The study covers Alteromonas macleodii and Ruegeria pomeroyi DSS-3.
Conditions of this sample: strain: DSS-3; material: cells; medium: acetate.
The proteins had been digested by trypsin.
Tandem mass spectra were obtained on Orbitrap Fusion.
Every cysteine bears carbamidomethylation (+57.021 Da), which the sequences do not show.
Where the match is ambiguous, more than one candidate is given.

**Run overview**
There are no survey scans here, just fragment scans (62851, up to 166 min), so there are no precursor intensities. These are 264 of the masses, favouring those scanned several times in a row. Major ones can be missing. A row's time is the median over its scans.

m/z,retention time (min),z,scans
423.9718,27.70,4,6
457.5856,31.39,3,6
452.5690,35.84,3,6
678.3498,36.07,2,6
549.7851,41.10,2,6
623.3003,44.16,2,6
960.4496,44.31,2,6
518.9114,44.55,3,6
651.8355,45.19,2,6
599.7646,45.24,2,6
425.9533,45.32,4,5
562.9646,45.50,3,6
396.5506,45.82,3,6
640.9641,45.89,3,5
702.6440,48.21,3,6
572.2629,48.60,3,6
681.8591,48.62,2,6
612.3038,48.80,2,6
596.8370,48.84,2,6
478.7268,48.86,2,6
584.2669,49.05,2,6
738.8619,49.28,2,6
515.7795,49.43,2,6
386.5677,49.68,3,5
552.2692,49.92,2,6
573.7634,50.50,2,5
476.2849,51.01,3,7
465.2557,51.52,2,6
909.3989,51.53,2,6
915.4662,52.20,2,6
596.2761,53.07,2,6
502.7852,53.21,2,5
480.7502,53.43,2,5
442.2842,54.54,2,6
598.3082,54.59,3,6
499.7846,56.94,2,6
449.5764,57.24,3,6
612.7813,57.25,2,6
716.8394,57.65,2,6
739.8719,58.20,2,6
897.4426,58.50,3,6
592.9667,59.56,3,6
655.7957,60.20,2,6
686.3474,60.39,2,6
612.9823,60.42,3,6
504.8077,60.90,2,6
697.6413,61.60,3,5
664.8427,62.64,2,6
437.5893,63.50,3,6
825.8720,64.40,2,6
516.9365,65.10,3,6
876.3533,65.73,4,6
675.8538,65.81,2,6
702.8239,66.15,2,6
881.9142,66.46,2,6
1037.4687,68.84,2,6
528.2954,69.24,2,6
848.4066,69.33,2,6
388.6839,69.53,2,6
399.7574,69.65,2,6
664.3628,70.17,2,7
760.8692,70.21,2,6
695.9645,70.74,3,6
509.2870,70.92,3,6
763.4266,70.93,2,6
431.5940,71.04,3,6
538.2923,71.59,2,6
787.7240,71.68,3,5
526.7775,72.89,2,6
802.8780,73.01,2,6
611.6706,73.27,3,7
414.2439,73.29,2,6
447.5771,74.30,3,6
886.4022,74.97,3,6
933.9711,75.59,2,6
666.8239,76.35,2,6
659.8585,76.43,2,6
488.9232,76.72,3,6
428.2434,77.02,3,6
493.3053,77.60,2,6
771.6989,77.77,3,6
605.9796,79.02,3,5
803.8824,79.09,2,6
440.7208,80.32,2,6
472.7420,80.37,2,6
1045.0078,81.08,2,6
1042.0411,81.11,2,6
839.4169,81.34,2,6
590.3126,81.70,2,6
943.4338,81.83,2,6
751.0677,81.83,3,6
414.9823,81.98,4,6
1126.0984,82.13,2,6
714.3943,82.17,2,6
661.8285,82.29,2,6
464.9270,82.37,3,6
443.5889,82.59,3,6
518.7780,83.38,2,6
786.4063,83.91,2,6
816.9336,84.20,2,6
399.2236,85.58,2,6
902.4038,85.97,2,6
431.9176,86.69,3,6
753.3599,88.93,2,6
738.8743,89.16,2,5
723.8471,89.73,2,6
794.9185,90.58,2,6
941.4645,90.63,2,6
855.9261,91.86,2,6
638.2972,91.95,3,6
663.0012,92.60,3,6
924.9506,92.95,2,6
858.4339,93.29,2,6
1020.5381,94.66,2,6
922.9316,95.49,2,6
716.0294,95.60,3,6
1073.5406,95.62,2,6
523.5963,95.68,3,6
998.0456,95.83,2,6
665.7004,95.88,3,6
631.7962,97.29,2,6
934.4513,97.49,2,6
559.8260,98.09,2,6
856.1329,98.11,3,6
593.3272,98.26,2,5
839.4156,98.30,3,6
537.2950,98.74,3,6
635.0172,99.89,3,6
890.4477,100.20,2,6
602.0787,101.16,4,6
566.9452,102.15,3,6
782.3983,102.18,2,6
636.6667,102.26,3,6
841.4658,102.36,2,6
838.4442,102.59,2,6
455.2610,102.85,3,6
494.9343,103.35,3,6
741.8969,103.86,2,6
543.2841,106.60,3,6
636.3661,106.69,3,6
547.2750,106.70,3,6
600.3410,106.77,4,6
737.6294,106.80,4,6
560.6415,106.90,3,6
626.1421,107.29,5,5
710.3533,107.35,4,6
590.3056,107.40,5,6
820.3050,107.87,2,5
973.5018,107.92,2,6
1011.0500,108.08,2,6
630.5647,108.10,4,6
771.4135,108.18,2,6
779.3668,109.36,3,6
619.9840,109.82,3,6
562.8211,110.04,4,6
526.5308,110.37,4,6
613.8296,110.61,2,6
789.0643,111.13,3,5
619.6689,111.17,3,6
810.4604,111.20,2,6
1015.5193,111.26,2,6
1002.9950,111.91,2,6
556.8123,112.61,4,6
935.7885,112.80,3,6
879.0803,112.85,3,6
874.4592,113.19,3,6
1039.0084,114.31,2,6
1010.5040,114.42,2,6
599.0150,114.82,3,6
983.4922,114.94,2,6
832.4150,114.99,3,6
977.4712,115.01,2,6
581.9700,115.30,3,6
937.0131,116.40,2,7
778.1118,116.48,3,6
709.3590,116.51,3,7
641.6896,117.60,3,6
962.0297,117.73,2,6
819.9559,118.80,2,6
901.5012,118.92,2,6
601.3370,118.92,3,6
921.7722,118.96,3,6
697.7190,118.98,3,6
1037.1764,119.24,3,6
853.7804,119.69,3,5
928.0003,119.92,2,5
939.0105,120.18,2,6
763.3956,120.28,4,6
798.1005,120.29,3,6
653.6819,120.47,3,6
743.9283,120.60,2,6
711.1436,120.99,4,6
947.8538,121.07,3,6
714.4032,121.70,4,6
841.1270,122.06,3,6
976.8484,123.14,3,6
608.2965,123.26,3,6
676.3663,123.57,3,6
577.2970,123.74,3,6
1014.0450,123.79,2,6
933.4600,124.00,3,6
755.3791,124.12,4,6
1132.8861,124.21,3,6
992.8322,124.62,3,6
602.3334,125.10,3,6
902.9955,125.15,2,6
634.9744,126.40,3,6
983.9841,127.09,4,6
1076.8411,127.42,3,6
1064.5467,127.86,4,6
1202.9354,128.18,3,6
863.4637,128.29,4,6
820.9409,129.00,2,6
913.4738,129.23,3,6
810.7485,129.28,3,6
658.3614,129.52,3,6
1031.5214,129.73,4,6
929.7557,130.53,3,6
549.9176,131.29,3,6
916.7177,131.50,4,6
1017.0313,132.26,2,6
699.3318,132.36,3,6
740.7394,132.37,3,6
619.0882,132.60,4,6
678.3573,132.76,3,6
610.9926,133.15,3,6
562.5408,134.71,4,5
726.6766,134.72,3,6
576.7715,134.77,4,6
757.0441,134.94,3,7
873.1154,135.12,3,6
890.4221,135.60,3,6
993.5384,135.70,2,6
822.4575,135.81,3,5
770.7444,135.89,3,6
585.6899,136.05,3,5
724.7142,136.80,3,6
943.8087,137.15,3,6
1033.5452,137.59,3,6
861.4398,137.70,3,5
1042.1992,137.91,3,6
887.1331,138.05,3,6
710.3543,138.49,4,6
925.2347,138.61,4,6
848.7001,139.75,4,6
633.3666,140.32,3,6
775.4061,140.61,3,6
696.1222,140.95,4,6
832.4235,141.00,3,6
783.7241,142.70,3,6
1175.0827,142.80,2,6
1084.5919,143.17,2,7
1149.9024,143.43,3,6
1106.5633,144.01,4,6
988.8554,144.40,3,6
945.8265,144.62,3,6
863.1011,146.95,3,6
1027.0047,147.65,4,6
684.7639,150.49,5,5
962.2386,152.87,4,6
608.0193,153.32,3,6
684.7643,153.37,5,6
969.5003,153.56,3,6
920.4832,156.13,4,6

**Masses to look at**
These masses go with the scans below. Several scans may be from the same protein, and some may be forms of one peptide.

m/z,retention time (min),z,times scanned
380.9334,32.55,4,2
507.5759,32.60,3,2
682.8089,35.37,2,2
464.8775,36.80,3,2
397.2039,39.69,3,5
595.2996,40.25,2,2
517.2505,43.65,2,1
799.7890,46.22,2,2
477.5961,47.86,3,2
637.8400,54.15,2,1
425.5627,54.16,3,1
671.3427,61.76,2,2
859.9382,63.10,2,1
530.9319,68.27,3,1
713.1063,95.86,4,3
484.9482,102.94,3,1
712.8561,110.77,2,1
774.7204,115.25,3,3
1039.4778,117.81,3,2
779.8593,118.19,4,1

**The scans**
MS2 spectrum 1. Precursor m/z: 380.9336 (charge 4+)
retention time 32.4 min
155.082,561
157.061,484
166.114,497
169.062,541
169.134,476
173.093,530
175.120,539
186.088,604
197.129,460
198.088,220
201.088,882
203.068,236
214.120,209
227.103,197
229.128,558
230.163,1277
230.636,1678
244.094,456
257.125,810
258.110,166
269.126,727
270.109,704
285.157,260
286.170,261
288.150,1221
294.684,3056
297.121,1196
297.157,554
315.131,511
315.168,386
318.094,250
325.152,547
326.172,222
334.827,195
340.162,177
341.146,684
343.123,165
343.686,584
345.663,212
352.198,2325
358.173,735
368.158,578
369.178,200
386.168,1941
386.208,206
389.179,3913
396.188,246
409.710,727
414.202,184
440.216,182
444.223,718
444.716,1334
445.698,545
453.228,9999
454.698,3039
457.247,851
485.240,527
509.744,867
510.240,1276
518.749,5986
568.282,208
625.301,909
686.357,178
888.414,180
Annotation: 453.228: y7++; 518.749: y8++; 294.684: y4++; 352.198: y5++; 386.168: b5; 444.716: y7-NH3++; 230.163: y3++; 510.240: y8-NH3++; 625.301: y11++; 201.088: int. AE; 509.744: y8-H2O++; 358.173: a5; 409.710: y6++; 444.223: y7-H2O++; 343.686: y5-NH3++; 368.158: b5-H2O; 173.093: int. AE-CO; 485.240: b6; 315.131: int. AEGG; 244.094: int. EGG; 286.170: y4-NH3++; 318.094: int. SDD; 203.068: int. SD; 214.120: int. GGV; 568.282: y9++; 888.414: y7-NH3; 686.357: y5-NH3; 258.110: int. AEG
Assignment: AAEGGVMSDDERRK
Posterior probability: 99%
Protein: Cytoplasmic protein (SPO3566, Q5LMJ7)

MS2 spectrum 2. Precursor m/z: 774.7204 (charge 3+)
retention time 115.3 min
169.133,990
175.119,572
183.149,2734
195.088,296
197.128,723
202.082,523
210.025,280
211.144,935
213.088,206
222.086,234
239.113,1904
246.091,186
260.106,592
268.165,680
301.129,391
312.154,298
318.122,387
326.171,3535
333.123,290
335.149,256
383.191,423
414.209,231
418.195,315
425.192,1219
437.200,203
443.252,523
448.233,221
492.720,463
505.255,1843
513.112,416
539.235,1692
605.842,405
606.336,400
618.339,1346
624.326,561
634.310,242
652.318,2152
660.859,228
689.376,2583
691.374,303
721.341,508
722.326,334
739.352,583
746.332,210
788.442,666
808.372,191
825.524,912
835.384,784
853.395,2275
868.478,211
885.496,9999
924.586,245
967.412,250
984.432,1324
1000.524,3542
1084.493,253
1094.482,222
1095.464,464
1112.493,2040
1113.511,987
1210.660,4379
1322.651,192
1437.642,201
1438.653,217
Annotation: 885.496: y8; 1210.660: y11; 1000.524: y9; 326.171: int. PID; 183.149: int. PI-CO; 689.376: y6; 853.395: b7; 652.318: b5; 1112.493: b9; 239.113: b2; 505.255: y4; 539.235: b4; 618.339: y5; 984.432: b8; 425.192: b3; 169.133: int. PV-CO; 211.144: int. PI; 835.384: b7-H2O; 197.128: int. PV; 268.165: int. PVA; 788.442: y7; 260.106: int. MQ; 739.352: b6; 175.119: y1; 624.326: a5; 202.082: int. SN; 443.252: y8++; 721.341: b6-H2O; 1095.464: b9-NH3; 492.720: b8++; 383.191: int. DPVA; 301.129: int. WN; 318.122: y2-NH3; 722.326: b6-NH3; 418.195: b7-H2O++; 312.154: int. DPV; 333.123: int. SNM; 335.149: y2; 1084.493: a9; 967.412: b8-NH3; 634.310: b5-H2O; 660.859: y12-H2O++; 1094.482: b9-H2O; 448.233: y3; 868.478: y8-NH3; 213.088: int. DP; 246.091: int. NM
Assignment: THWNISNMQPIDPVALGLCR
Posterior probability: 99%
Protein: Cytoplasmic protein (SPO3566, Q5LMJ7)

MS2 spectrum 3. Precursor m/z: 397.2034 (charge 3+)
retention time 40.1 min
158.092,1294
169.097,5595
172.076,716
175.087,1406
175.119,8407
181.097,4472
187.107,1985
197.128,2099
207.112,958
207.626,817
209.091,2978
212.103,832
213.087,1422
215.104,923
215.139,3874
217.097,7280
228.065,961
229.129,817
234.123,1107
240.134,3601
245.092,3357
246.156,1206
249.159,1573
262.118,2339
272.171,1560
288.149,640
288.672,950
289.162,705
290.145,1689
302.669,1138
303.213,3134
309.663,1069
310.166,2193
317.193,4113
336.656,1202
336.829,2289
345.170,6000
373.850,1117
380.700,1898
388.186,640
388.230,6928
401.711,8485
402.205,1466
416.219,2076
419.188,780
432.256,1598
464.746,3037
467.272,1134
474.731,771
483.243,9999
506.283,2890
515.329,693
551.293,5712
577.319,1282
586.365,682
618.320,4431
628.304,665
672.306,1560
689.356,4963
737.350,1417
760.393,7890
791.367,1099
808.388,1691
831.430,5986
Annotation: 175.119: y1; 760.393: y7; 831.430: y8; 689.356: y6; 618.320: y5; 240.134: int. PAA; 245.092: b2-NH3; 303.213: y2; 464.746: y9++; 262.118: b2; 310.166: y9+++; 416.219: y8++; 380.700: y7++; 432.256: y3; 158.092: y1-NH3; 234.123: a2; 309.663: y5++; 207.626: y3-H2O++
Assignment: FNPAAAGEEKR
Posterior probability: 99%
Protein: Cytoplasmic protein (SPO3566, Q5LMJ7)
Probably mixed in: APDVACAPHPR (3+, m/z 397.53): 169.097: b2; 272.171: y2; 506.283: y4; 577.319: y5; 737.350: y6; 808.388: y7

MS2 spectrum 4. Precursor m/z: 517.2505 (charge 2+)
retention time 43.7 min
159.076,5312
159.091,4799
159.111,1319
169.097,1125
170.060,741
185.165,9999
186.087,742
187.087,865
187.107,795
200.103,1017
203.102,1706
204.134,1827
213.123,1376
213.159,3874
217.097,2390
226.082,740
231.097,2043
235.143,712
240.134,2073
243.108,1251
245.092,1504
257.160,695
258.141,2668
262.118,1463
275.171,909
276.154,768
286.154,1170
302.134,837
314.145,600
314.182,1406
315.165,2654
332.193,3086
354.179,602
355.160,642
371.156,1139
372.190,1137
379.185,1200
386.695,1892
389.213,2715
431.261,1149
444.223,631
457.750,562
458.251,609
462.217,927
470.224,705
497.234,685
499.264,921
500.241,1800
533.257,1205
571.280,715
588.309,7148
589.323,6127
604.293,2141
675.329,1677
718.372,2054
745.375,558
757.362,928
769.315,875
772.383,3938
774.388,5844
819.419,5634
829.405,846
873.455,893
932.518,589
Against scan 3, the neutral mass is about 156.10 Da lighter. Recurring here: that scan's b2. Shifted by that mass: scan 3's y3 to 276.154 (y2 here), y5 to 462.217 (y4 here), y6 to 533.257 (y5 here), y7 to 604.293 (y6 here), y8 to 675.329 (y7 here).
Annotation: 772.383: y8; 258.141: y2-H2O; 604.293: y6; 386.695: y8++; 675.329: y7; 245.092: b2-NH3; 262.118: b2; 533.257: y5; 462.217: y4; 276.154: y2
Assignment: FNPAAAGEEK
Posterior probability: 99%
Protein: Cytoplasmic protein (SPO3566, Q5LMJ7)
Probably mixed in: SAVWAQNQK (2+, m/z 516.27): 159.076: b2; 275.171: y2; 389.213: y3; 444.223: b4; 588.309: y5; 757.362: b7; 774.388: y6; 873.455: y7

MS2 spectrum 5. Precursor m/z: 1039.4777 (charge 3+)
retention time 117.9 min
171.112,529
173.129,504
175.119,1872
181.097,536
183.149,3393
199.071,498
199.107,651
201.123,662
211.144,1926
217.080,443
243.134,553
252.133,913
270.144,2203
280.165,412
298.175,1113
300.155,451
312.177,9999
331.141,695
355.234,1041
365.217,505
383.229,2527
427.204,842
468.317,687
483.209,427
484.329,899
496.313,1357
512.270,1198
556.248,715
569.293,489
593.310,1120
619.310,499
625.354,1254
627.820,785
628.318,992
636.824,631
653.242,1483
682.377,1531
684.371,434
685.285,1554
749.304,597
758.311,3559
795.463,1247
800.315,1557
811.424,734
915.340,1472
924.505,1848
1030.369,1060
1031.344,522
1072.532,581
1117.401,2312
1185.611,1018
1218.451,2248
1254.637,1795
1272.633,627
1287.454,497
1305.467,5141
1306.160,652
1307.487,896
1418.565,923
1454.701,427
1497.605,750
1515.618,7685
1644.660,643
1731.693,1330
Annotation: 312.177: y2; 1515.618: y13; 758.311: y13++; 183.149: a2; 383.229: b4; 1117.401: y9; 1218.451: y10; 270.144: int. PTA; 211.144: b2; 175.119: y1; 924.505: b9; 1254.637: b12-H2O; 800.315: y6; 685.285: y5; 682.377: b7; 653.242: y11++; 915.340: y7; 496.313: b5; 1731.693: y15; 625.354: b6; 795.463: b8; 512.270: int. PTAIE; 298.175: int. PIS; 1030.369: y8; 355.234: a4; 1185.611: b11; 1418.565: y12; 252.133: int. PTA-H2O; 427.204: y3; 1497.605: y13-H2O; 556.248: y4; 468.317: a5; 201.123: int. SL; 199.107: int. PT; 1644.660: y14; 749.304: y13-H2O++; 243.134: int. IE; 181.097: int. PT-H2O; 171.112: int. GL; 365.217: b4-H2O; 173.129: int. SL-CO; 199.071: int. SE-H2O; 569.293: int. PTAIEG; 300.155: int. IEG; 217.080: int. SE; 280.165: int. PIS-H2O
Assignment: IPTAIEGLENFSLSEPISTSDDDEEDHR
Posterior probability: 95%
Not ruled out: PITAIEGLENFSLSEPISTSDDDEEDHR (confidence 5%)
Two adjacent residues could be the other way round.
Protein: Cytoplasmic protein (SPO3566, Q5LMJ7)

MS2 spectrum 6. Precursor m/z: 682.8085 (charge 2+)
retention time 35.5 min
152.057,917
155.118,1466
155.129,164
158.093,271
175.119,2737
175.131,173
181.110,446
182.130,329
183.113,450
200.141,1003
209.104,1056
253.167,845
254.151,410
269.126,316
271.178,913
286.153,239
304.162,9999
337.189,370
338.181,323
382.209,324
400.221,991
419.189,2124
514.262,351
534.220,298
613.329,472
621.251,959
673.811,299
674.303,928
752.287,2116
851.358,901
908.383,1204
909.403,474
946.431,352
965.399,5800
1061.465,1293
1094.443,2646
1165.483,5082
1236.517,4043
Annotation: 304.162: y2; 965.399: y9; 1165.483: y11; 1236.517: y12; 175.119: y1; 1094.443: y10; 419.189: y3; 752.287: y6; 1061.465: b11; 908.383: y8; 200.141: b2; 400.221: b4; 621.251: y5; 674.303: prec-NH3++; 271.178: b3; 851.358: y7; 253.167: b3-H2O; 613.329: b7; 183.113: b2-NH3; 254.151: b3-NH3; 946.431: b10; 514.262: b6; 182.130: b2-H2O; 382.209: b4-H2O; 673.811: prec-H2O++; 534.220: y4; 158.093: y1-NH3; 286.153: y2-H2O
Assignment: KAAEGGVMSDDER
Posterior probability: 99%
Protein: Cytoplasmic protein (SPO3566, Q5LMJ7)

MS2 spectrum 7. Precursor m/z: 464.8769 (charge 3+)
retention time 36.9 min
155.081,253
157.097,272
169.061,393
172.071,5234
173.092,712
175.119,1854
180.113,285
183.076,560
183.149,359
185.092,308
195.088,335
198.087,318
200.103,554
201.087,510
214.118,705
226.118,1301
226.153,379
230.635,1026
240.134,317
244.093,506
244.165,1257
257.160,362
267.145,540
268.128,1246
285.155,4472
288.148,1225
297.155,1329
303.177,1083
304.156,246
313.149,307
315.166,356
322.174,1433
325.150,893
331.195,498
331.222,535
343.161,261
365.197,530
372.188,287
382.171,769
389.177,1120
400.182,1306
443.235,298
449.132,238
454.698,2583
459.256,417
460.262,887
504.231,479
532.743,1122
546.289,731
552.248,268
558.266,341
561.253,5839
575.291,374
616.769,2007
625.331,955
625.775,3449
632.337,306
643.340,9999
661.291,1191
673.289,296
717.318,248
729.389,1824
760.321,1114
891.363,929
Compared with scan 1, the neutral mass is about 128.10 Da lighter. Shifted by that mass, divided by the ion's charge: scan 1's y4++ to 230.635 (y3++ here), y5++ to 288.148 (y4++ here), y7++ to 389.177 (y6++ here), y8++ to 454.698 (y7++ here), y9++ to 504.231 (y8++ here).
Annotation: 561.253: y10++; 625.775: y11++; 454.698: y7++; 616.769: y11-H2O++; 175.119: y1; 288.148: y4++; 661.291: y12++; 532.743: y9++; 389.177: y6++; 760.321: y6-NH3; 230.635: y3++; 891.363: y7-NH3; 460.262: y3; 214.118: int. GGV; 331.222: y2; 244.093: int. EGG; 504.231: y8++; 575.291: y4; 558.266: y4-NH3; 443.235: y3-NH3; 673.289: y5-NH3; 552.248: y10-H2O++; 343.161: int. EGGV; 449.132: int. MSDD
Assignment: AAEGGVMSDDERR
Posterior probability: 99%
Protein: Cytoplasmic protein (SPO3566, Q5LMJ7)

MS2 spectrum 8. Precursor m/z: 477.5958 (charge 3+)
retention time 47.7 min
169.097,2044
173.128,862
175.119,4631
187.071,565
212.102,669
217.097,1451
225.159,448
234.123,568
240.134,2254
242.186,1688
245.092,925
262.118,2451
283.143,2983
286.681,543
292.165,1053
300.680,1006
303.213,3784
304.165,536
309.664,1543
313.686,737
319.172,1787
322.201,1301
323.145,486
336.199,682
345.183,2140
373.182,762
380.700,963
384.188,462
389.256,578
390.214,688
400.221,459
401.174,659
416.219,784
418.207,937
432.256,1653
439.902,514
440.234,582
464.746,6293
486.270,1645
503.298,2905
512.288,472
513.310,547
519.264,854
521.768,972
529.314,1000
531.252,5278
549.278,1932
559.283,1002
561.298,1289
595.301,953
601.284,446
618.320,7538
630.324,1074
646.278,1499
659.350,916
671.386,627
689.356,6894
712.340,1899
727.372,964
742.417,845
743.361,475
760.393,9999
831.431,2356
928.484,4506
Against scan 3, this peptide measures about 241.18 Da heavier. Shared peaks include that scan's y5, y5++, y6, y7, y7++, y8, y8++ and y9++. Moved by the same mass: that scan's b2 to 503.298 (b4 here).
Annotation: 760.393: y7; 618.320: y5; 689.356: y6; 464.746: y9++; 175.119: y1; 928.484: y9; 303.213: y2; 503.298: b4; 262.118: int. FN; 831.431: y8; 240.134: int. PAA; 345.183: y6++; 169.097: int. PA; 242.186: b2; 432.256: y3; 486.270: b4-NH3; 309.664: y5++; 561.298: y4; 292.165: b5-NH3++; 300.680: b5++; 521.768: y10++; 380.700: y7++; 595.301: y11++; 659.350: y12++; 742.417: b7; 416.219: y8++; 390.214: int. KFN; 336.199: b6++; 212.102: int. NP; 671.386: b6; 440.234: y12+++ isotope; 389.256: b3; 234.123: int. FN-CO; 187.071: int. GE; 439.902: y12+++; 743.361: y7-NH3; 225.159: b2-NH3
Assignment: LKFNPAAAGEEKR
Posterior probability: 99%
Protein: Cytoplasmic protein (SPO3566, Q5LMJ7)

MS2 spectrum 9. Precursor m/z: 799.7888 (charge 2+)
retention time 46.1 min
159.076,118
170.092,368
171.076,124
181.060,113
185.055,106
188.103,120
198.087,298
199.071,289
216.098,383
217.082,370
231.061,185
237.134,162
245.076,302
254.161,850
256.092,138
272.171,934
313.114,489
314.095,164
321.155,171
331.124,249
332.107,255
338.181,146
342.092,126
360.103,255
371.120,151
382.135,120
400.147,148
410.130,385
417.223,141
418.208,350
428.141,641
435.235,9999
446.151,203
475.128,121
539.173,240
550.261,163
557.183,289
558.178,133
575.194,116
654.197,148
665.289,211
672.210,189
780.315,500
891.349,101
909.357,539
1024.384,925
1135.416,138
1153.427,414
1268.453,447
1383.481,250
Annotation: 435.235: y3; 1024.384: y8; 254.161: int. PR; 428.141: b5-H2O; 909.357: y7; 780.315: y6; 313.114: b4-H2O; 1268.453: y10; 1153.427: y9; 216.098: b3; 217.082: int. TD; 418.208: y3-NH3; 245.076: int. DE; 198.087: b3-H2O; 199.071: int. TD-H2O; 557.183: b6-H2O; 332.107: int. TDD; 360.103: int. DDE; 1383.481: y11; 331.124: b4; 665.289: y5; 446.151: b5; 672.210: b7-H2O; 231.061: int. DD; 321.155: y2-NH3; 550.261: y4; 338.181: y2; 417.223: y3-H2O; 1135.416: y9-H2O; 342.092: int. DDE-H2O; 475.128: int. DDED; 188.103: a3; 159.076: int. GT; 575.194: b6; 891.349: y7-H2O
Assignment: GGTDDEDEDDDPRY
Posterior probability: 99%
Protein: Cytoplasmic protein (SPO3566, Q5LMJ7)

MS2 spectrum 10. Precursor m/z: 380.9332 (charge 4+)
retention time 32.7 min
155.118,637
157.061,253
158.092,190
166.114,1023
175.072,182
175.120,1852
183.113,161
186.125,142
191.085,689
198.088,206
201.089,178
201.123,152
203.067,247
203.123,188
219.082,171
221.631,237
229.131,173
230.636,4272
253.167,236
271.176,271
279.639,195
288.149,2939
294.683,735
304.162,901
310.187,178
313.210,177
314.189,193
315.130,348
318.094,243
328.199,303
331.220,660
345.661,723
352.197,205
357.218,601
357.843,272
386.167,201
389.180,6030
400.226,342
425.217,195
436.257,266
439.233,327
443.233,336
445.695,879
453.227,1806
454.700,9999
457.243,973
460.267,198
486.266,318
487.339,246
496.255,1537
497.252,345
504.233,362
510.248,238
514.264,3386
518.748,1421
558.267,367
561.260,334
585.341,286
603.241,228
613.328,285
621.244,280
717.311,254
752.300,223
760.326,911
Compared with scan 7, the neutral mass is about 128.09 Da heavier. The peaks in common include scan 7's y2, y3, y3++, y4++, y6++, y7++, y8++ and y10++.
Annotation: 454.700: y7++; 389.180: y6++; 230.636: y3++; 514.264: b6; 288.149: y4++; 175.120: y1; 496.255: b6-H2O; 166.114: y2++; 457.243: b5; 760.326: y6-NH3; 445.695: y7-H2O++; 345.661: y5++; 191.085: int. MS-CO; 331.220: y2; 558.267: y4-NH3; 504.233: y8++; 315.130: int. AEGG; 400.226: b4; 443.233: y3-NH3; 561.260: y10++; 439.233: b5-H2O; 486.266: a6; 585.341: a7; 613.328: b7; 271.176: b3; 203.067: int. SD; 318.094: int. SDD; 221.631: y3-H2O++; 253.167: b3-H2O; 460.267: y3; 279.639: y4-NH3++; 158.092: y1-NH3; 175.072: int. SD-CO; 201.089: int. AE; 313.210: y2-H2O; 219.082: int. MS; 183.113: b2-NH3
Assignment: KAAEGGVMSDDERR
Posterior probability: 99%
Protein: Cytoplasmic protein (SPO3566, Q5LMJ7)

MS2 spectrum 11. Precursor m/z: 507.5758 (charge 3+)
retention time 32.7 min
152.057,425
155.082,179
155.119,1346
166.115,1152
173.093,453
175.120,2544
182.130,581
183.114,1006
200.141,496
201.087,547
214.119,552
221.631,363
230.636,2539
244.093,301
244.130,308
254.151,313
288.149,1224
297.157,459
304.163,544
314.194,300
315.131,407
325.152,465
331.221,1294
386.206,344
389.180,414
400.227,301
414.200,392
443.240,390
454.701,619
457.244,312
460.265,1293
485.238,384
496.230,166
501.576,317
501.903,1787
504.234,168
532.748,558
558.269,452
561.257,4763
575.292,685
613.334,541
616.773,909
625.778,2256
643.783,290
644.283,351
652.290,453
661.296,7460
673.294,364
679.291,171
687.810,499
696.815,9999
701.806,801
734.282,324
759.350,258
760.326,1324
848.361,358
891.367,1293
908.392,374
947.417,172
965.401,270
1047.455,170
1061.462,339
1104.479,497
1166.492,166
Same neutral mass as scan 10, at another charge and at about the same time. Recurring here: scan 10's y2++, y3, y3++, y4++, y6++, y7++, y8++ and y10++.
Annotation: 696.815: y13++; 661.296: y12++; 561.257: y10++; 175.120: y1; 230.636: y3++; 625.778: y11++; 501.903: prec-NH3+++; 760.326: y6-NH3; 331.221: y2; 460.265: y3; 891.367: y7-NH3; 288.149: y4++; 166.115: y2++; 183.114: b2-NH3; 616.773: y11-H2O++; 575.292: y4; 454.701: y7++; 182.130: b2-H2O; 532.748: y9++; 214.119: int. GGV; 201.087: int. AE; 613.334: b7; 687.810: y13-H2O++; 1104.479: y10-NH3; 200.141: b2; 652.290: y12-H2O++; 173.093: int. AE-CO; 558.269: y4-NH3; 389.180: y6++; 315.131: int. AEGG; 443.240: y3-NH3; 908.392: y7; 673.294: y5-NH3; 221.631: y3-H2O++; 1061.462: b11; 501.576: prec-H2O+++; 254.151: b3-NH3; 457.244: b5; 244.093: int. EGG; 314.194: y2-NH3; 1047.455: y9-NH3; 504.234: y8++
Assignment: KAAEGGVMSDDERR
Posterior probability: 99%
Protein: Cytoplasmic protein (SPO3566, Q5LMJ7)

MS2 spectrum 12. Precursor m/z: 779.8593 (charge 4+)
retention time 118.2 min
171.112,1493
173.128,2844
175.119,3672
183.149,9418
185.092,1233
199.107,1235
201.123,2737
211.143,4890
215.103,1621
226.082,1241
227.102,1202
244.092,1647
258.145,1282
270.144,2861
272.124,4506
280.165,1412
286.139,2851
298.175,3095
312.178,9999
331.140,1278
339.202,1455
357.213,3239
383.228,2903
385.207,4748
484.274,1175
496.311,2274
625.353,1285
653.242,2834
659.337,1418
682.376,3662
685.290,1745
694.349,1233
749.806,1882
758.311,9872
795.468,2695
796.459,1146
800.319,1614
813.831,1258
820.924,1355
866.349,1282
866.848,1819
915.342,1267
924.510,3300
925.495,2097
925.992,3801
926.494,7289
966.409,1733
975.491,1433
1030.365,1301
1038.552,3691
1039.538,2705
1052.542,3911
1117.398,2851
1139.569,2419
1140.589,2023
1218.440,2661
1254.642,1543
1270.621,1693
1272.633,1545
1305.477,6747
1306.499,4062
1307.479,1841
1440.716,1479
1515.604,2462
The same neutral mass as scan 5, in a different charge state and at about the same time. The peaks in common include scan 5's y6, y7, y8, y9, y10, y11++, y13 and y13++.
Annotation: 312.178: y2; 758.311: y13++; 183.149: a2; 1305.477: y11; 211.143: b2; 1038.552: b10; 175.119: y1; 682.376: b7; 924.510: b9; 298.175: int. PIS; 383.228: b4; 270.144: int. PTA; 1117.398: y9; 173.128: int. SL-CO; 653.242: y11++; 201.123: int. SL; 795.468: b8; 1218.440: y10; 1515.604: y13; 496.311: b5; 749.806: y13-NH3++; 866.848: y15++ isotope; 685.290: y5; 966.409: y17++; 244.092: int. EN; 800.319: y6; 1272.633: b12; 1254.642: b12-H2O; 171.112: int. GL; 280.165: int. PIS-H2O; 1030.365: y8; 625.353: b6; 866.349: y15++; 915.342: y7; 813.831: y14-H2O++; 226.082: int. EN-H2O; 199.107: int. PT; 227.102: int. EP
Assignment: IPTAIEGLENFSLSEPISTSDDDEEDHR
Posterior probability: 95%
Protein: Cytoplasmic protein (SPO3566, Q5LMJ7)
Probably mixed in: VDGLVPISLGLMSPEHTNSIVR (3+, m/z 778.75): 215.103: b2; 272.124: b3; 385.207: b4; 484.274: b5; 1052.542: y9; 1270.621: y11; 1440.716: y13

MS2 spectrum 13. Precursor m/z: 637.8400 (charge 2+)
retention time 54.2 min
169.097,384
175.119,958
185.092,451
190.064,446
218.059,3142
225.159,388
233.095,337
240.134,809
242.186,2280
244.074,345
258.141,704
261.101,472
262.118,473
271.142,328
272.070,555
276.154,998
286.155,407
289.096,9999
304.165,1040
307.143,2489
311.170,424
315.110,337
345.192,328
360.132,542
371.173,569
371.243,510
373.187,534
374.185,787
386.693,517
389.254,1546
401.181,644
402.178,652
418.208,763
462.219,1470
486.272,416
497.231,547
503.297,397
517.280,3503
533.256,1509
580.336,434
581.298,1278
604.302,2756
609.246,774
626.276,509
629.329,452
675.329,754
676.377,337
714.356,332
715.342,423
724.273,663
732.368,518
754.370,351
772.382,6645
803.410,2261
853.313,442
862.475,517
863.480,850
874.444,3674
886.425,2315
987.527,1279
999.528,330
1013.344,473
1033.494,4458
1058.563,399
Against scan 8, this peptide measures about 156.10 Da lighter. The peaks in common include that scan's b2, b3 and b4. Moved by the same mass: scan 8's y3 to 276.154 (y2 here), y5 to 462.219 (y4 here), y6 to 533.256 (y5 here), y8 to 675.329 (y7 here), y9 to 772.382 (y8 here).
Annotation: 772.382: y8; 1033.494: y10; 886.425: y9; 242.186: b2; 389.254: b3; 533.256: y5; 462.219: y4; 581.298: y11++; 276.154: y2; 240.134: int. PAA; 675.329: y7; 497.231: int. PAAAGE; 386.693: y8++; 371.243: b3-H2O; 629.329: prec-NH3++; 311.170: int. PAAA; 486.272: b4-NH3; 503.297: b4; 225.159: b2-NH3; 754.370: y8-H2O; 999.528: b10; 271.142: int. AAAG
Assignment: LKFNPAAAGEEK
Posterior probability: 99%
Protein: Cytoplasmic protein (SPO3566, Q5LMJ7)
Probably mixed in: CGAIAAQSPICK (2+, m/z 638.31): 218.059: b2; 289.096: b3; 307.143: y2; 402.178: b4; 517.280: y4; 732.368: y6; 803.410: y7; 874.444: y8; 987.527: y9; 1058.563: y10

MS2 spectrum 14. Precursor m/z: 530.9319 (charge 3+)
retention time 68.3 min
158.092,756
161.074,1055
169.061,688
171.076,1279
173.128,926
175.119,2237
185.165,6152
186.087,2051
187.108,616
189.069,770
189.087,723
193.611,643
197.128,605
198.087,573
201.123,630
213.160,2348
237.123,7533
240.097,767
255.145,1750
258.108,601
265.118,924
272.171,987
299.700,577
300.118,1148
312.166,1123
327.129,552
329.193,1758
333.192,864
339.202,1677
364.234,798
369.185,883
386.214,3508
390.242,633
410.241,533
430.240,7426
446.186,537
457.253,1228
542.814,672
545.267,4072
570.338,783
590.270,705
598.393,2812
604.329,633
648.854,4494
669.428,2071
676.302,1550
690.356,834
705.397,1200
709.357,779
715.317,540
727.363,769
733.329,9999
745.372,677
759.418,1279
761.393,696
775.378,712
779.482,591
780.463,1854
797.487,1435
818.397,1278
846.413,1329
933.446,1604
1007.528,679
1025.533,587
Annotation: 733.329: y7; 430.240: y4; 185.165: a2; 545.267: y5; 213.160: b2; 175.119: y1; 329.193: y3; 255.145: y2-NH3; 933.446: y9; 676.302: y6; 846.413: y8; 171.076: int. ST-H2O; 312.166: y3-NH3; 161.074: int. GM-CO; 272.171: y2; 173.128: int. SL-CO; 189.069: int. GM; 727.363: b7-H2O; 240.097: int. EQ-H2O; 158.092: y1-NH3; 189.087: int. ST; 745.372: b7; 201.123: int. SL; 187.108: int. VS; 258.108: int. EQ; 715.317: y7-H2O; 446.186: int. STEQ
Assignment: LVSTEQSLGMDTGPR
Posterior probability: 99%
Protein: Cytoplasmic protein (SPO3566, Q5LMJ7)

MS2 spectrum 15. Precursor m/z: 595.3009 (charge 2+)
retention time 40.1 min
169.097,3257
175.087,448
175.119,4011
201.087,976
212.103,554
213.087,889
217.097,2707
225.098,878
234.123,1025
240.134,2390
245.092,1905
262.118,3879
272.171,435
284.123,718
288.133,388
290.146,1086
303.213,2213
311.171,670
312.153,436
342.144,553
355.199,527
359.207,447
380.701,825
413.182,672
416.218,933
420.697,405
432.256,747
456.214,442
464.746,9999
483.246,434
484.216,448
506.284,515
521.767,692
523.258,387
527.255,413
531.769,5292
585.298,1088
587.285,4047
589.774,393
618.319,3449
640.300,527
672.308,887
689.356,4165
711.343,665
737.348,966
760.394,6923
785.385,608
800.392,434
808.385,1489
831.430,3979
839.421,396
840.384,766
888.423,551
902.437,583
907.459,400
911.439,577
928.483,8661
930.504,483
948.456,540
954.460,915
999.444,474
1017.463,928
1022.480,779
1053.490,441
Same neutral mass as scan 3, at another charge and at about the same time. Recurring here: that scan's y3, y5, y6, y7, y7++, y8, y8++ and y9++.
Annotation: 464.746: y9++; 928.483: y9; 760.394: y7; 689.356: y6; 175.119: y1; 831.430: y8; 262.118: b2; 618.319: y5; 169.097: int. PA; 240.134: int. PAA; 303.213: y2; 245.092: b2-NH3; 234.123: a2; 416.218: y8++; 380.701: y7++; 432.256: y3; 521.767: y10++; 413.182: b4-NH3; 311.171: int. PAAA; 212.103: int. NP; 342.144: b3-NH3; 484.216: b5-NH3
Assignment: FNPAAAGEEKR
Posterior probability: 99%
Protein: Cytoplasmic protein (SPO3566, Q5LMJ7)

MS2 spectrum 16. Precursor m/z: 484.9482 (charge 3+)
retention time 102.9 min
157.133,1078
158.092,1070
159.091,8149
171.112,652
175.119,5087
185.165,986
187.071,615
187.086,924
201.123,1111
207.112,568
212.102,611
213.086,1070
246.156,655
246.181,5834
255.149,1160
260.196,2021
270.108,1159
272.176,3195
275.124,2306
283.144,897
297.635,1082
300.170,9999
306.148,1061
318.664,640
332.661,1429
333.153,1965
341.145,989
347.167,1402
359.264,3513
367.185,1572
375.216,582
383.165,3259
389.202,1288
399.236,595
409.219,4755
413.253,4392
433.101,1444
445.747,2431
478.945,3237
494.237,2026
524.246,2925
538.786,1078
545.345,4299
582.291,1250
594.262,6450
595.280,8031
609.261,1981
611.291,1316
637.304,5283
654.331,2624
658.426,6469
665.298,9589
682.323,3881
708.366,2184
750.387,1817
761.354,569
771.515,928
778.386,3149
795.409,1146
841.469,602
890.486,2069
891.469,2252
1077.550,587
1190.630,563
Annotation: 300.170: int. LW; 665.298: b6-NH3; 159.091: Imm-W; 658.426: y5; 594.262: b5-NH3; 246.181: y2; 413.253: int. ILW; 545.345: y4; 682.323: b6; 359.264: y3; 383.165: b3-NH3; 478.945: prec-H2O+++; 272.176: int. LW-CO; 778.386: b7-NH3; 654.331: a6; 445.747: b8-H2O++; 891.469: b8-NH3; 890.486: b8-H2O; 333.153: b6-NH3++; 332.661: b6-H2O++; 611.291: b5; 389.202: b7-H2O++; 795.409: b7; 297.635: b5-NH3++; 538.786: b9-H2O++; 306.148: b5++; 771.515: y6; 212.102: int. PN; 399.236: int. WLV; 1077.550: b9-NH3; 1190.630: b10-NH3
Assignment: QDRPNAILWLVK
Posterior probability: 99%
Protein: Cytoplasmic protein (SPO3566, Q5LMJ7)

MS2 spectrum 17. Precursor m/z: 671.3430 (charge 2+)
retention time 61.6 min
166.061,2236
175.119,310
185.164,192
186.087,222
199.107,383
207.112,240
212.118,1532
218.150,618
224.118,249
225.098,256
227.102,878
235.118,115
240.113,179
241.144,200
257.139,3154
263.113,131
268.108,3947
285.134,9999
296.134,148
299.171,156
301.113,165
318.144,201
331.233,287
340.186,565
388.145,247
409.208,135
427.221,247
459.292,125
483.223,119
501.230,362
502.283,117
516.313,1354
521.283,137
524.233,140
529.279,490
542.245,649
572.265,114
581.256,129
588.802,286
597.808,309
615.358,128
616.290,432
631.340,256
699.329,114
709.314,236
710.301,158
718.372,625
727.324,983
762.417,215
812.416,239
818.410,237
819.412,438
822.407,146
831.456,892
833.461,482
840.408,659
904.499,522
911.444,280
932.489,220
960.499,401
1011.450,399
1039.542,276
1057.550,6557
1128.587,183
Annotation: 285.134: b2; 1057.550: y10; 257.139: a2; 516.313: y5; 831.456: y8; 227.102: int. PE; 542.245: int. PELSD; 718.372: y7; 218.150: y2; 340.186: int. PEL; 529.279: y10++; 960.499: y9; 1011.450: b9; 199.107: int. PE-CO; 597.808: y11++; 331.233: y3; 588.802: y11-H2O++; 1039.542: y10-H2O; 631.340: y6; 388.145: int. SDGQ; 427.221: int. PELS; 186.087: int. GQ; 301.113: int. DGQ; 299.171: int. GQI; 459.292: y4; 235.118: int. HP
Assignment: FHPELSDGQIAK
Posterior probability: 99%
Protein: Cytoplasmic protein (SPO3566, Q5LMJ7)
Probably mixed in: VISHAAFLGQAAR (2+, m/z 670.87): 175.119: y1; 615.358: y6; 833.461: y8; 904.499: y9; 1128.587: y11

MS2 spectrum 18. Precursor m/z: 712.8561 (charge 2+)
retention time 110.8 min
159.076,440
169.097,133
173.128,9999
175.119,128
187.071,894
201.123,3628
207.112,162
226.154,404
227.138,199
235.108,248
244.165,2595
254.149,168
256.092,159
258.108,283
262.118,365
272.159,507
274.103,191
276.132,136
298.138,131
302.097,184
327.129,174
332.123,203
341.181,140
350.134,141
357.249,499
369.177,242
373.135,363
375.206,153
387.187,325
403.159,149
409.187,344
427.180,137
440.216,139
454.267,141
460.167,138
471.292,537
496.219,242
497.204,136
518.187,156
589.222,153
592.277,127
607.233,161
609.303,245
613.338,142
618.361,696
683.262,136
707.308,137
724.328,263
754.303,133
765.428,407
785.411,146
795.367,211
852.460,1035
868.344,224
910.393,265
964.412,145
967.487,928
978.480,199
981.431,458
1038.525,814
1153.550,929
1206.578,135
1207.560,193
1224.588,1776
Annotation: 173.128: a2; 201.123: b2; 244.165: y2; 1224.588: y11; 852.460: y7; 1153.550: y10; 967.487: y8; 187.071: int. AD; 1038.525: y9; 618.361: y5; 471.292: y4; 272.159: b3; 357.249: y3; 159.076: int. AD-CO; 765.428: y6; 226.154: y2-H2O; 262.118: int. FN; 373.135: int. ADAD; 409.187: int. FFN; 387.187: b4; 258.108: int. ADA; 235.108: int. SF; 369.177: b4-H2O; 496.219: int. SFFN; 332.123: int. DSF-H2O; 227.138: y2-NH3; 1207.560: y11-NH3; 274.103: int. ADS; 302.097: int. DAD; 254.149: b3-H2O; 207.112: int. SF-CO; 256.092: int. ADS-H2O; 350.134: int. DSF; 454.267: y4-NH3; 440.216: b5-H2O; 497.204: int. DSFF; 1206.578: y11-H2O
Assignment: SIADADSFFNLPK
Posterior probability: 99%
Protein: Cytoplasmic protein (SPO3566, Q5LMJ7)

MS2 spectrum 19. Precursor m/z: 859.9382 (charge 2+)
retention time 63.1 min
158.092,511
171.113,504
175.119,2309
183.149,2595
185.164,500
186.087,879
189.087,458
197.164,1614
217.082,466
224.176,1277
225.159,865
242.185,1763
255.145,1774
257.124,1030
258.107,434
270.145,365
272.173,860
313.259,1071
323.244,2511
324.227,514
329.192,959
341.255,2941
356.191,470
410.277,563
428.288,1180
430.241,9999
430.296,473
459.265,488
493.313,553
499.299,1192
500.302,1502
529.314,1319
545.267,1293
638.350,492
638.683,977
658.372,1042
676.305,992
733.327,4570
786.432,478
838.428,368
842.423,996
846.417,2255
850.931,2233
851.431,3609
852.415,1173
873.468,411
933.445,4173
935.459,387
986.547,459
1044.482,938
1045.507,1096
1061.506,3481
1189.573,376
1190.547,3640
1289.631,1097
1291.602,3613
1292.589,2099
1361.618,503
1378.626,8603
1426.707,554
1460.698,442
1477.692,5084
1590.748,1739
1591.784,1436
Relative to scan 14, the neutral mass is about 128.09 Da heavier. Recurring here: scan 14's y2, y3, y4, y5, y6, y7, y8 and y9. Moved by the same mass: scan 14's b2 to 341.255 (b3 here), b7 to 873.468 (b8 here).
Annotation: 430.241: y4; 1378.626: y13; 1477.692: y14; 733.327: y7; 933.445: y9; 1190.547: y11; 1291.602: y12; 851.431: prec-NH3++; 1061.506: y10; 341.255: b3; 323.244: b3-H2O; 175.119: y1; 846.417: y8; 850.931: prec-H2O++; 255.145: y2-NH3; 242.185: b2; 1590.748: y15; 545.267: y5; 224.176: b2-H2O; 428.288: b4; 1289.631: b12; 313.259: a3; 658.372: b6; 676.305: y6; 329.192: y3; 1044.482: y10-NH3; 225.159: b2-NH3; 272.173: y2; 410.277: b4-H2O; 324.227: b3-NH3; 158.092: y1-NH3; 171.113: int. LG; 1361.618: y13-NH3; 786.432: b7; 217.082: int. DT; 986.547: b9; 189.087: int. ST; 258.107: int. EQ; 873.468: b8
Assignment: KLVSTEQSLGMDTGPR
Posterior probability: 99%
Protein: Cytoplasmic protein (SPO3566, Q5LMJ7)

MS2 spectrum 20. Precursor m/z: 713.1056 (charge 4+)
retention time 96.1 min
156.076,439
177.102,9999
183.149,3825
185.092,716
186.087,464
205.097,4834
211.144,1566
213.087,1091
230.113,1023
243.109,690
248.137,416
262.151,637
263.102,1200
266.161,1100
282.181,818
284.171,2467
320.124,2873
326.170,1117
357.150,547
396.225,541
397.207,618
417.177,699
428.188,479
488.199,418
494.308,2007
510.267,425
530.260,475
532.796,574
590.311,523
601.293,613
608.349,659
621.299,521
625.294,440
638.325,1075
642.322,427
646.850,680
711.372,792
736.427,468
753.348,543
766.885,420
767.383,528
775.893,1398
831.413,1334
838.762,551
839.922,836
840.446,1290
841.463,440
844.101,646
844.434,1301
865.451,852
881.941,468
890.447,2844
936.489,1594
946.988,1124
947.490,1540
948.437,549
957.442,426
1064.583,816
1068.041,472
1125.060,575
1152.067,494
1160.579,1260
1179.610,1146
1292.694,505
Annotation: 177.102: a2; 205.097: b2; 183.149: int. PI-CO; 320.124: b3; 890.447: y15++; 284.171: y2; 494.308: y4; 936.489: y8; 211.144: int. PI; 947.490: y16++ isotope; 775.893: y13++; 831.413: y14-NH3++; 844.434: y22+++ isotope; 1160.579: y20++; 263.102: int. FD; 1179.610: y10; 946.988: y16++; 326.170: int. DPI; 266.161: y2-H2O; 213.087: int. DP; 638.325: int. PIANNQ; 230.113: int. TQ; 865.451: y7; 839.922: y14++; 282.181: int. PIA; 1064.583: y9; 711.372: y12++; 185.092: int. DP-CO; 417.177: b4; 243.109: int. NQ; 646.850: y11++; 608.349: y5; 844.101: y22+++; 397.207: int. DPIA; 601.293: b6; 1125.060: y19++; 532.796: y9++; 357.150: int. NNQ; 396.225: int. PIAN; 767.383: y13-NH3++; 590.311: y10++; 1292.694: y11; 1152.067: y20-NH3++; 428.188: int. ANNQ; 530.260: b5; 1068.041: y18++; 881.941: y15-NH3++; 186.087: int. AN; 957.442: b9; 510.267: int. PIANN; 766.885: y13-H2O++; 488.199: int. TQEE
Assignment: GFDPIANNQLTQEEIDKAEQNPLHK
Posterior probability: 99%
Protein: Cytoplasmic protein (SPO3566, Q5LMJ7)

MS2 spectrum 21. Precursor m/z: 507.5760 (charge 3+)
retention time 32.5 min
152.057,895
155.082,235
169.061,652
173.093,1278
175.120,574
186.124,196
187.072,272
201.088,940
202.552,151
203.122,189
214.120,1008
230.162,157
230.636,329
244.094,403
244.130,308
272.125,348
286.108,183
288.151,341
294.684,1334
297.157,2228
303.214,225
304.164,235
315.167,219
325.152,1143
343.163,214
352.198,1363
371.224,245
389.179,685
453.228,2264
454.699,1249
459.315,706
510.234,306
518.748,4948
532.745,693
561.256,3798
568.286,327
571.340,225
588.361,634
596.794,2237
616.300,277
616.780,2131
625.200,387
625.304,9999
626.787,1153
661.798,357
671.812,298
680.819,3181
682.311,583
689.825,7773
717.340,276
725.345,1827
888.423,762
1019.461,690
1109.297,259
The same neutral mass as scan 1, in a different charge state and at about the same time. Recurring here: that scan's y3++, y4++, y5++, y7++, y8++, y9++ and y11++.
Annotation: 625.304: y11++; 689.825: y12++; 518.748: y8++; 680.819: y12-H2O++; 453.228: y7++; 596.794: y10++; 725.345: y13++; 352.198: y5++; 294.684: y4++; 173.093: int. AE-CO; 214.120: int. GGV; 201.088: int. AE; 888.423: y7-NH3; 459.315: y3; 1019.461: y8-NH3; 169.061: int. EG-H2O; 588.361: y4; 244.094: int. EGG; 272.125: b3; 568.286: y9++; 244.130: a3; 510.234: y8-NH3++; 616.300: y11-H2O++; 187.072: int. EG; 303.214: y2; 571.340: y4-NH3; 343.163: int. EGGV; 230.162: y3++
Assignment: AAEGGVMSDDERRK
Posterior probability: 99%
Protein: Cytoplasmic protein (SPO3566, Q5LMJ7)

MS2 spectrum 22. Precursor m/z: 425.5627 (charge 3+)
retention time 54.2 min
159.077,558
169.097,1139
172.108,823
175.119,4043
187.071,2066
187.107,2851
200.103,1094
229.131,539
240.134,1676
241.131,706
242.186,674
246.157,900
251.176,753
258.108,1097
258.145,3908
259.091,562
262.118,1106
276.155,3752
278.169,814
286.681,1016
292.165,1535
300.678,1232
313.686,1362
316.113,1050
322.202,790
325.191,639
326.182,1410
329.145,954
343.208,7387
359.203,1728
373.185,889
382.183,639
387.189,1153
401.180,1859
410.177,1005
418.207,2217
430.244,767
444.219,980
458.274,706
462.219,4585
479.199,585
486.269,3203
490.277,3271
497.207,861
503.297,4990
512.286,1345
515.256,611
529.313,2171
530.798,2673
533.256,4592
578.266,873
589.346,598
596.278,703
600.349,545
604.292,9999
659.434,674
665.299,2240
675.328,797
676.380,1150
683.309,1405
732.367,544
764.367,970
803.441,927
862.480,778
The same neutral mass as scan 13, at another charge and at about the same time. Shared peaks include scan 13's b2, b4, y2, y4, y5 and y7.
Annotation: 604.292: y6; 503.297: b4; 533.256: y5; 462.219: y4; 258.145: y2-H2O; 276.155: y2; 486.269: b4-NH3; 240.134: int. PAA; 292.165: b5-NH3++; 300.678: b5++; 387.189: y3-H2O; 258.108: int. AGE; 200.103: int. AAG; 316.113: int. GEE; 329.145: int. AAGE; 675.328: y7; 242.186: b2; 600.349: b5
Assignment: LKFNPAAAGEEK
Posterior probability: 99%
Protein: Cytoplasmic protein (SPO3566, Q5LMJ7)
Probably mixed in: SGGAHSVSVFPAR (3+, m/z 424.55): 175.119: y1; 246.157: y2; 343.208: y3; 410.177: b5; 490.277: y4; 497.207: b6; 589.346: y5; 596.278: b7; 676.380: y6; 683.309: b8; 862.480: y8

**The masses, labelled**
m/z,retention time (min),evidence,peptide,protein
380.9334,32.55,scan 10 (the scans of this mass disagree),KAAEGGVMSDDERR,Cytoplasmic protein (Q5LMJ7)
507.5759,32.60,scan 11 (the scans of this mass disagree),KAAEGGVMSDDERR,Cytoplasmic protein (Q5LMJ7)
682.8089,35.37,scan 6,KAAEGGVMSDDER,Cytoplasmic protein (Q5LMJ7)
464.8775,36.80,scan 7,AAEGGVMSDDERR,Cytoplasmic protein (Q5LMJ7)
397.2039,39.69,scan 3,FNPAAAGEEKR,Cytoplasmic protein (Q5LMJ7)
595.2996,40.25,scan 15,FNPAAAGEEKR,Cytoplasmic protein (Q5LMJ7)
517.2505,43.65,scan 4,FNPAAAGEEK,Cytoplasmic protein (Q5LMJ7)
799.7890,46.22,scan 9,GGTDDEDEDDDPRY,Cytoplasmic protein (Q5LMJ7)
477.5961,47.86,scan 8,LKFNPAAAGEEKR,Cytoplasmic protein (Q5LMJ7)
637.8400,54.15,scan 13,LKFNPAAAGEEK,Cytoplasmic protein (Q5LMJ7)
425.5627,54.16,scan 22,LKFNPAAAGEEK,Cytoplasmic protein (Q5LMJ7)
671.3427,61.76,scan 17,FHPELSDGQIAK,Cytoplasmic protein (Q5LMJ7)
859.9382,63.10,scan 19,KLVSTEQSLGMDTGPR,Cytoplasmic protein (Q5LMJ7)
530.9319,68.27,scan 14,LVSTEQSLGMDTGPR,Cytoplasmic protein (Q5LMJ7)
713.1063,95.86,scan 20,GFDPIANNQLTQEEIDKAEQNPLHK,Cytoplasmic protein (Q5LMJ7)
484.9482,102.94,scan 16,QDRPNAILWLVK,Cytoplasmic protein (Q5LMJ7)
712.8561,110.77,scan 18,SIADADSFFNLPK,Cytoplasmic protein (Q5LMJ7)
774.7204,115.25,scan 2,THWNISNMQPIDPVALGLCR,Cytoplasmic protein (Q5LMJ7)
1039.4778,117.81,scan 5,IPTAIEGLENFSLSEPISTSDDDEEDHR,Cytoplasmic protein (Q5LMJ7)
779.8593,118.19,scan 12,IPTAIEGLENFSLSEPISTSDDDEEDHR,Cytoplasmic protein (Q5LMJ7)

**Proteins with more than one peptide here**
- Scans 1, 2, 3, 4, 5, 6, 7, 8, 9, 10, 11, 12, 13, 14, 15, 16, 17, 18, 19, 20, 21 and 22: 17 peptides of Cytoplasmic protein (SPO3566, Q5LMJ7). These scans cover residues 50-74, 77-89, 101-124, 140-159 and 174-258 of its 258 residues.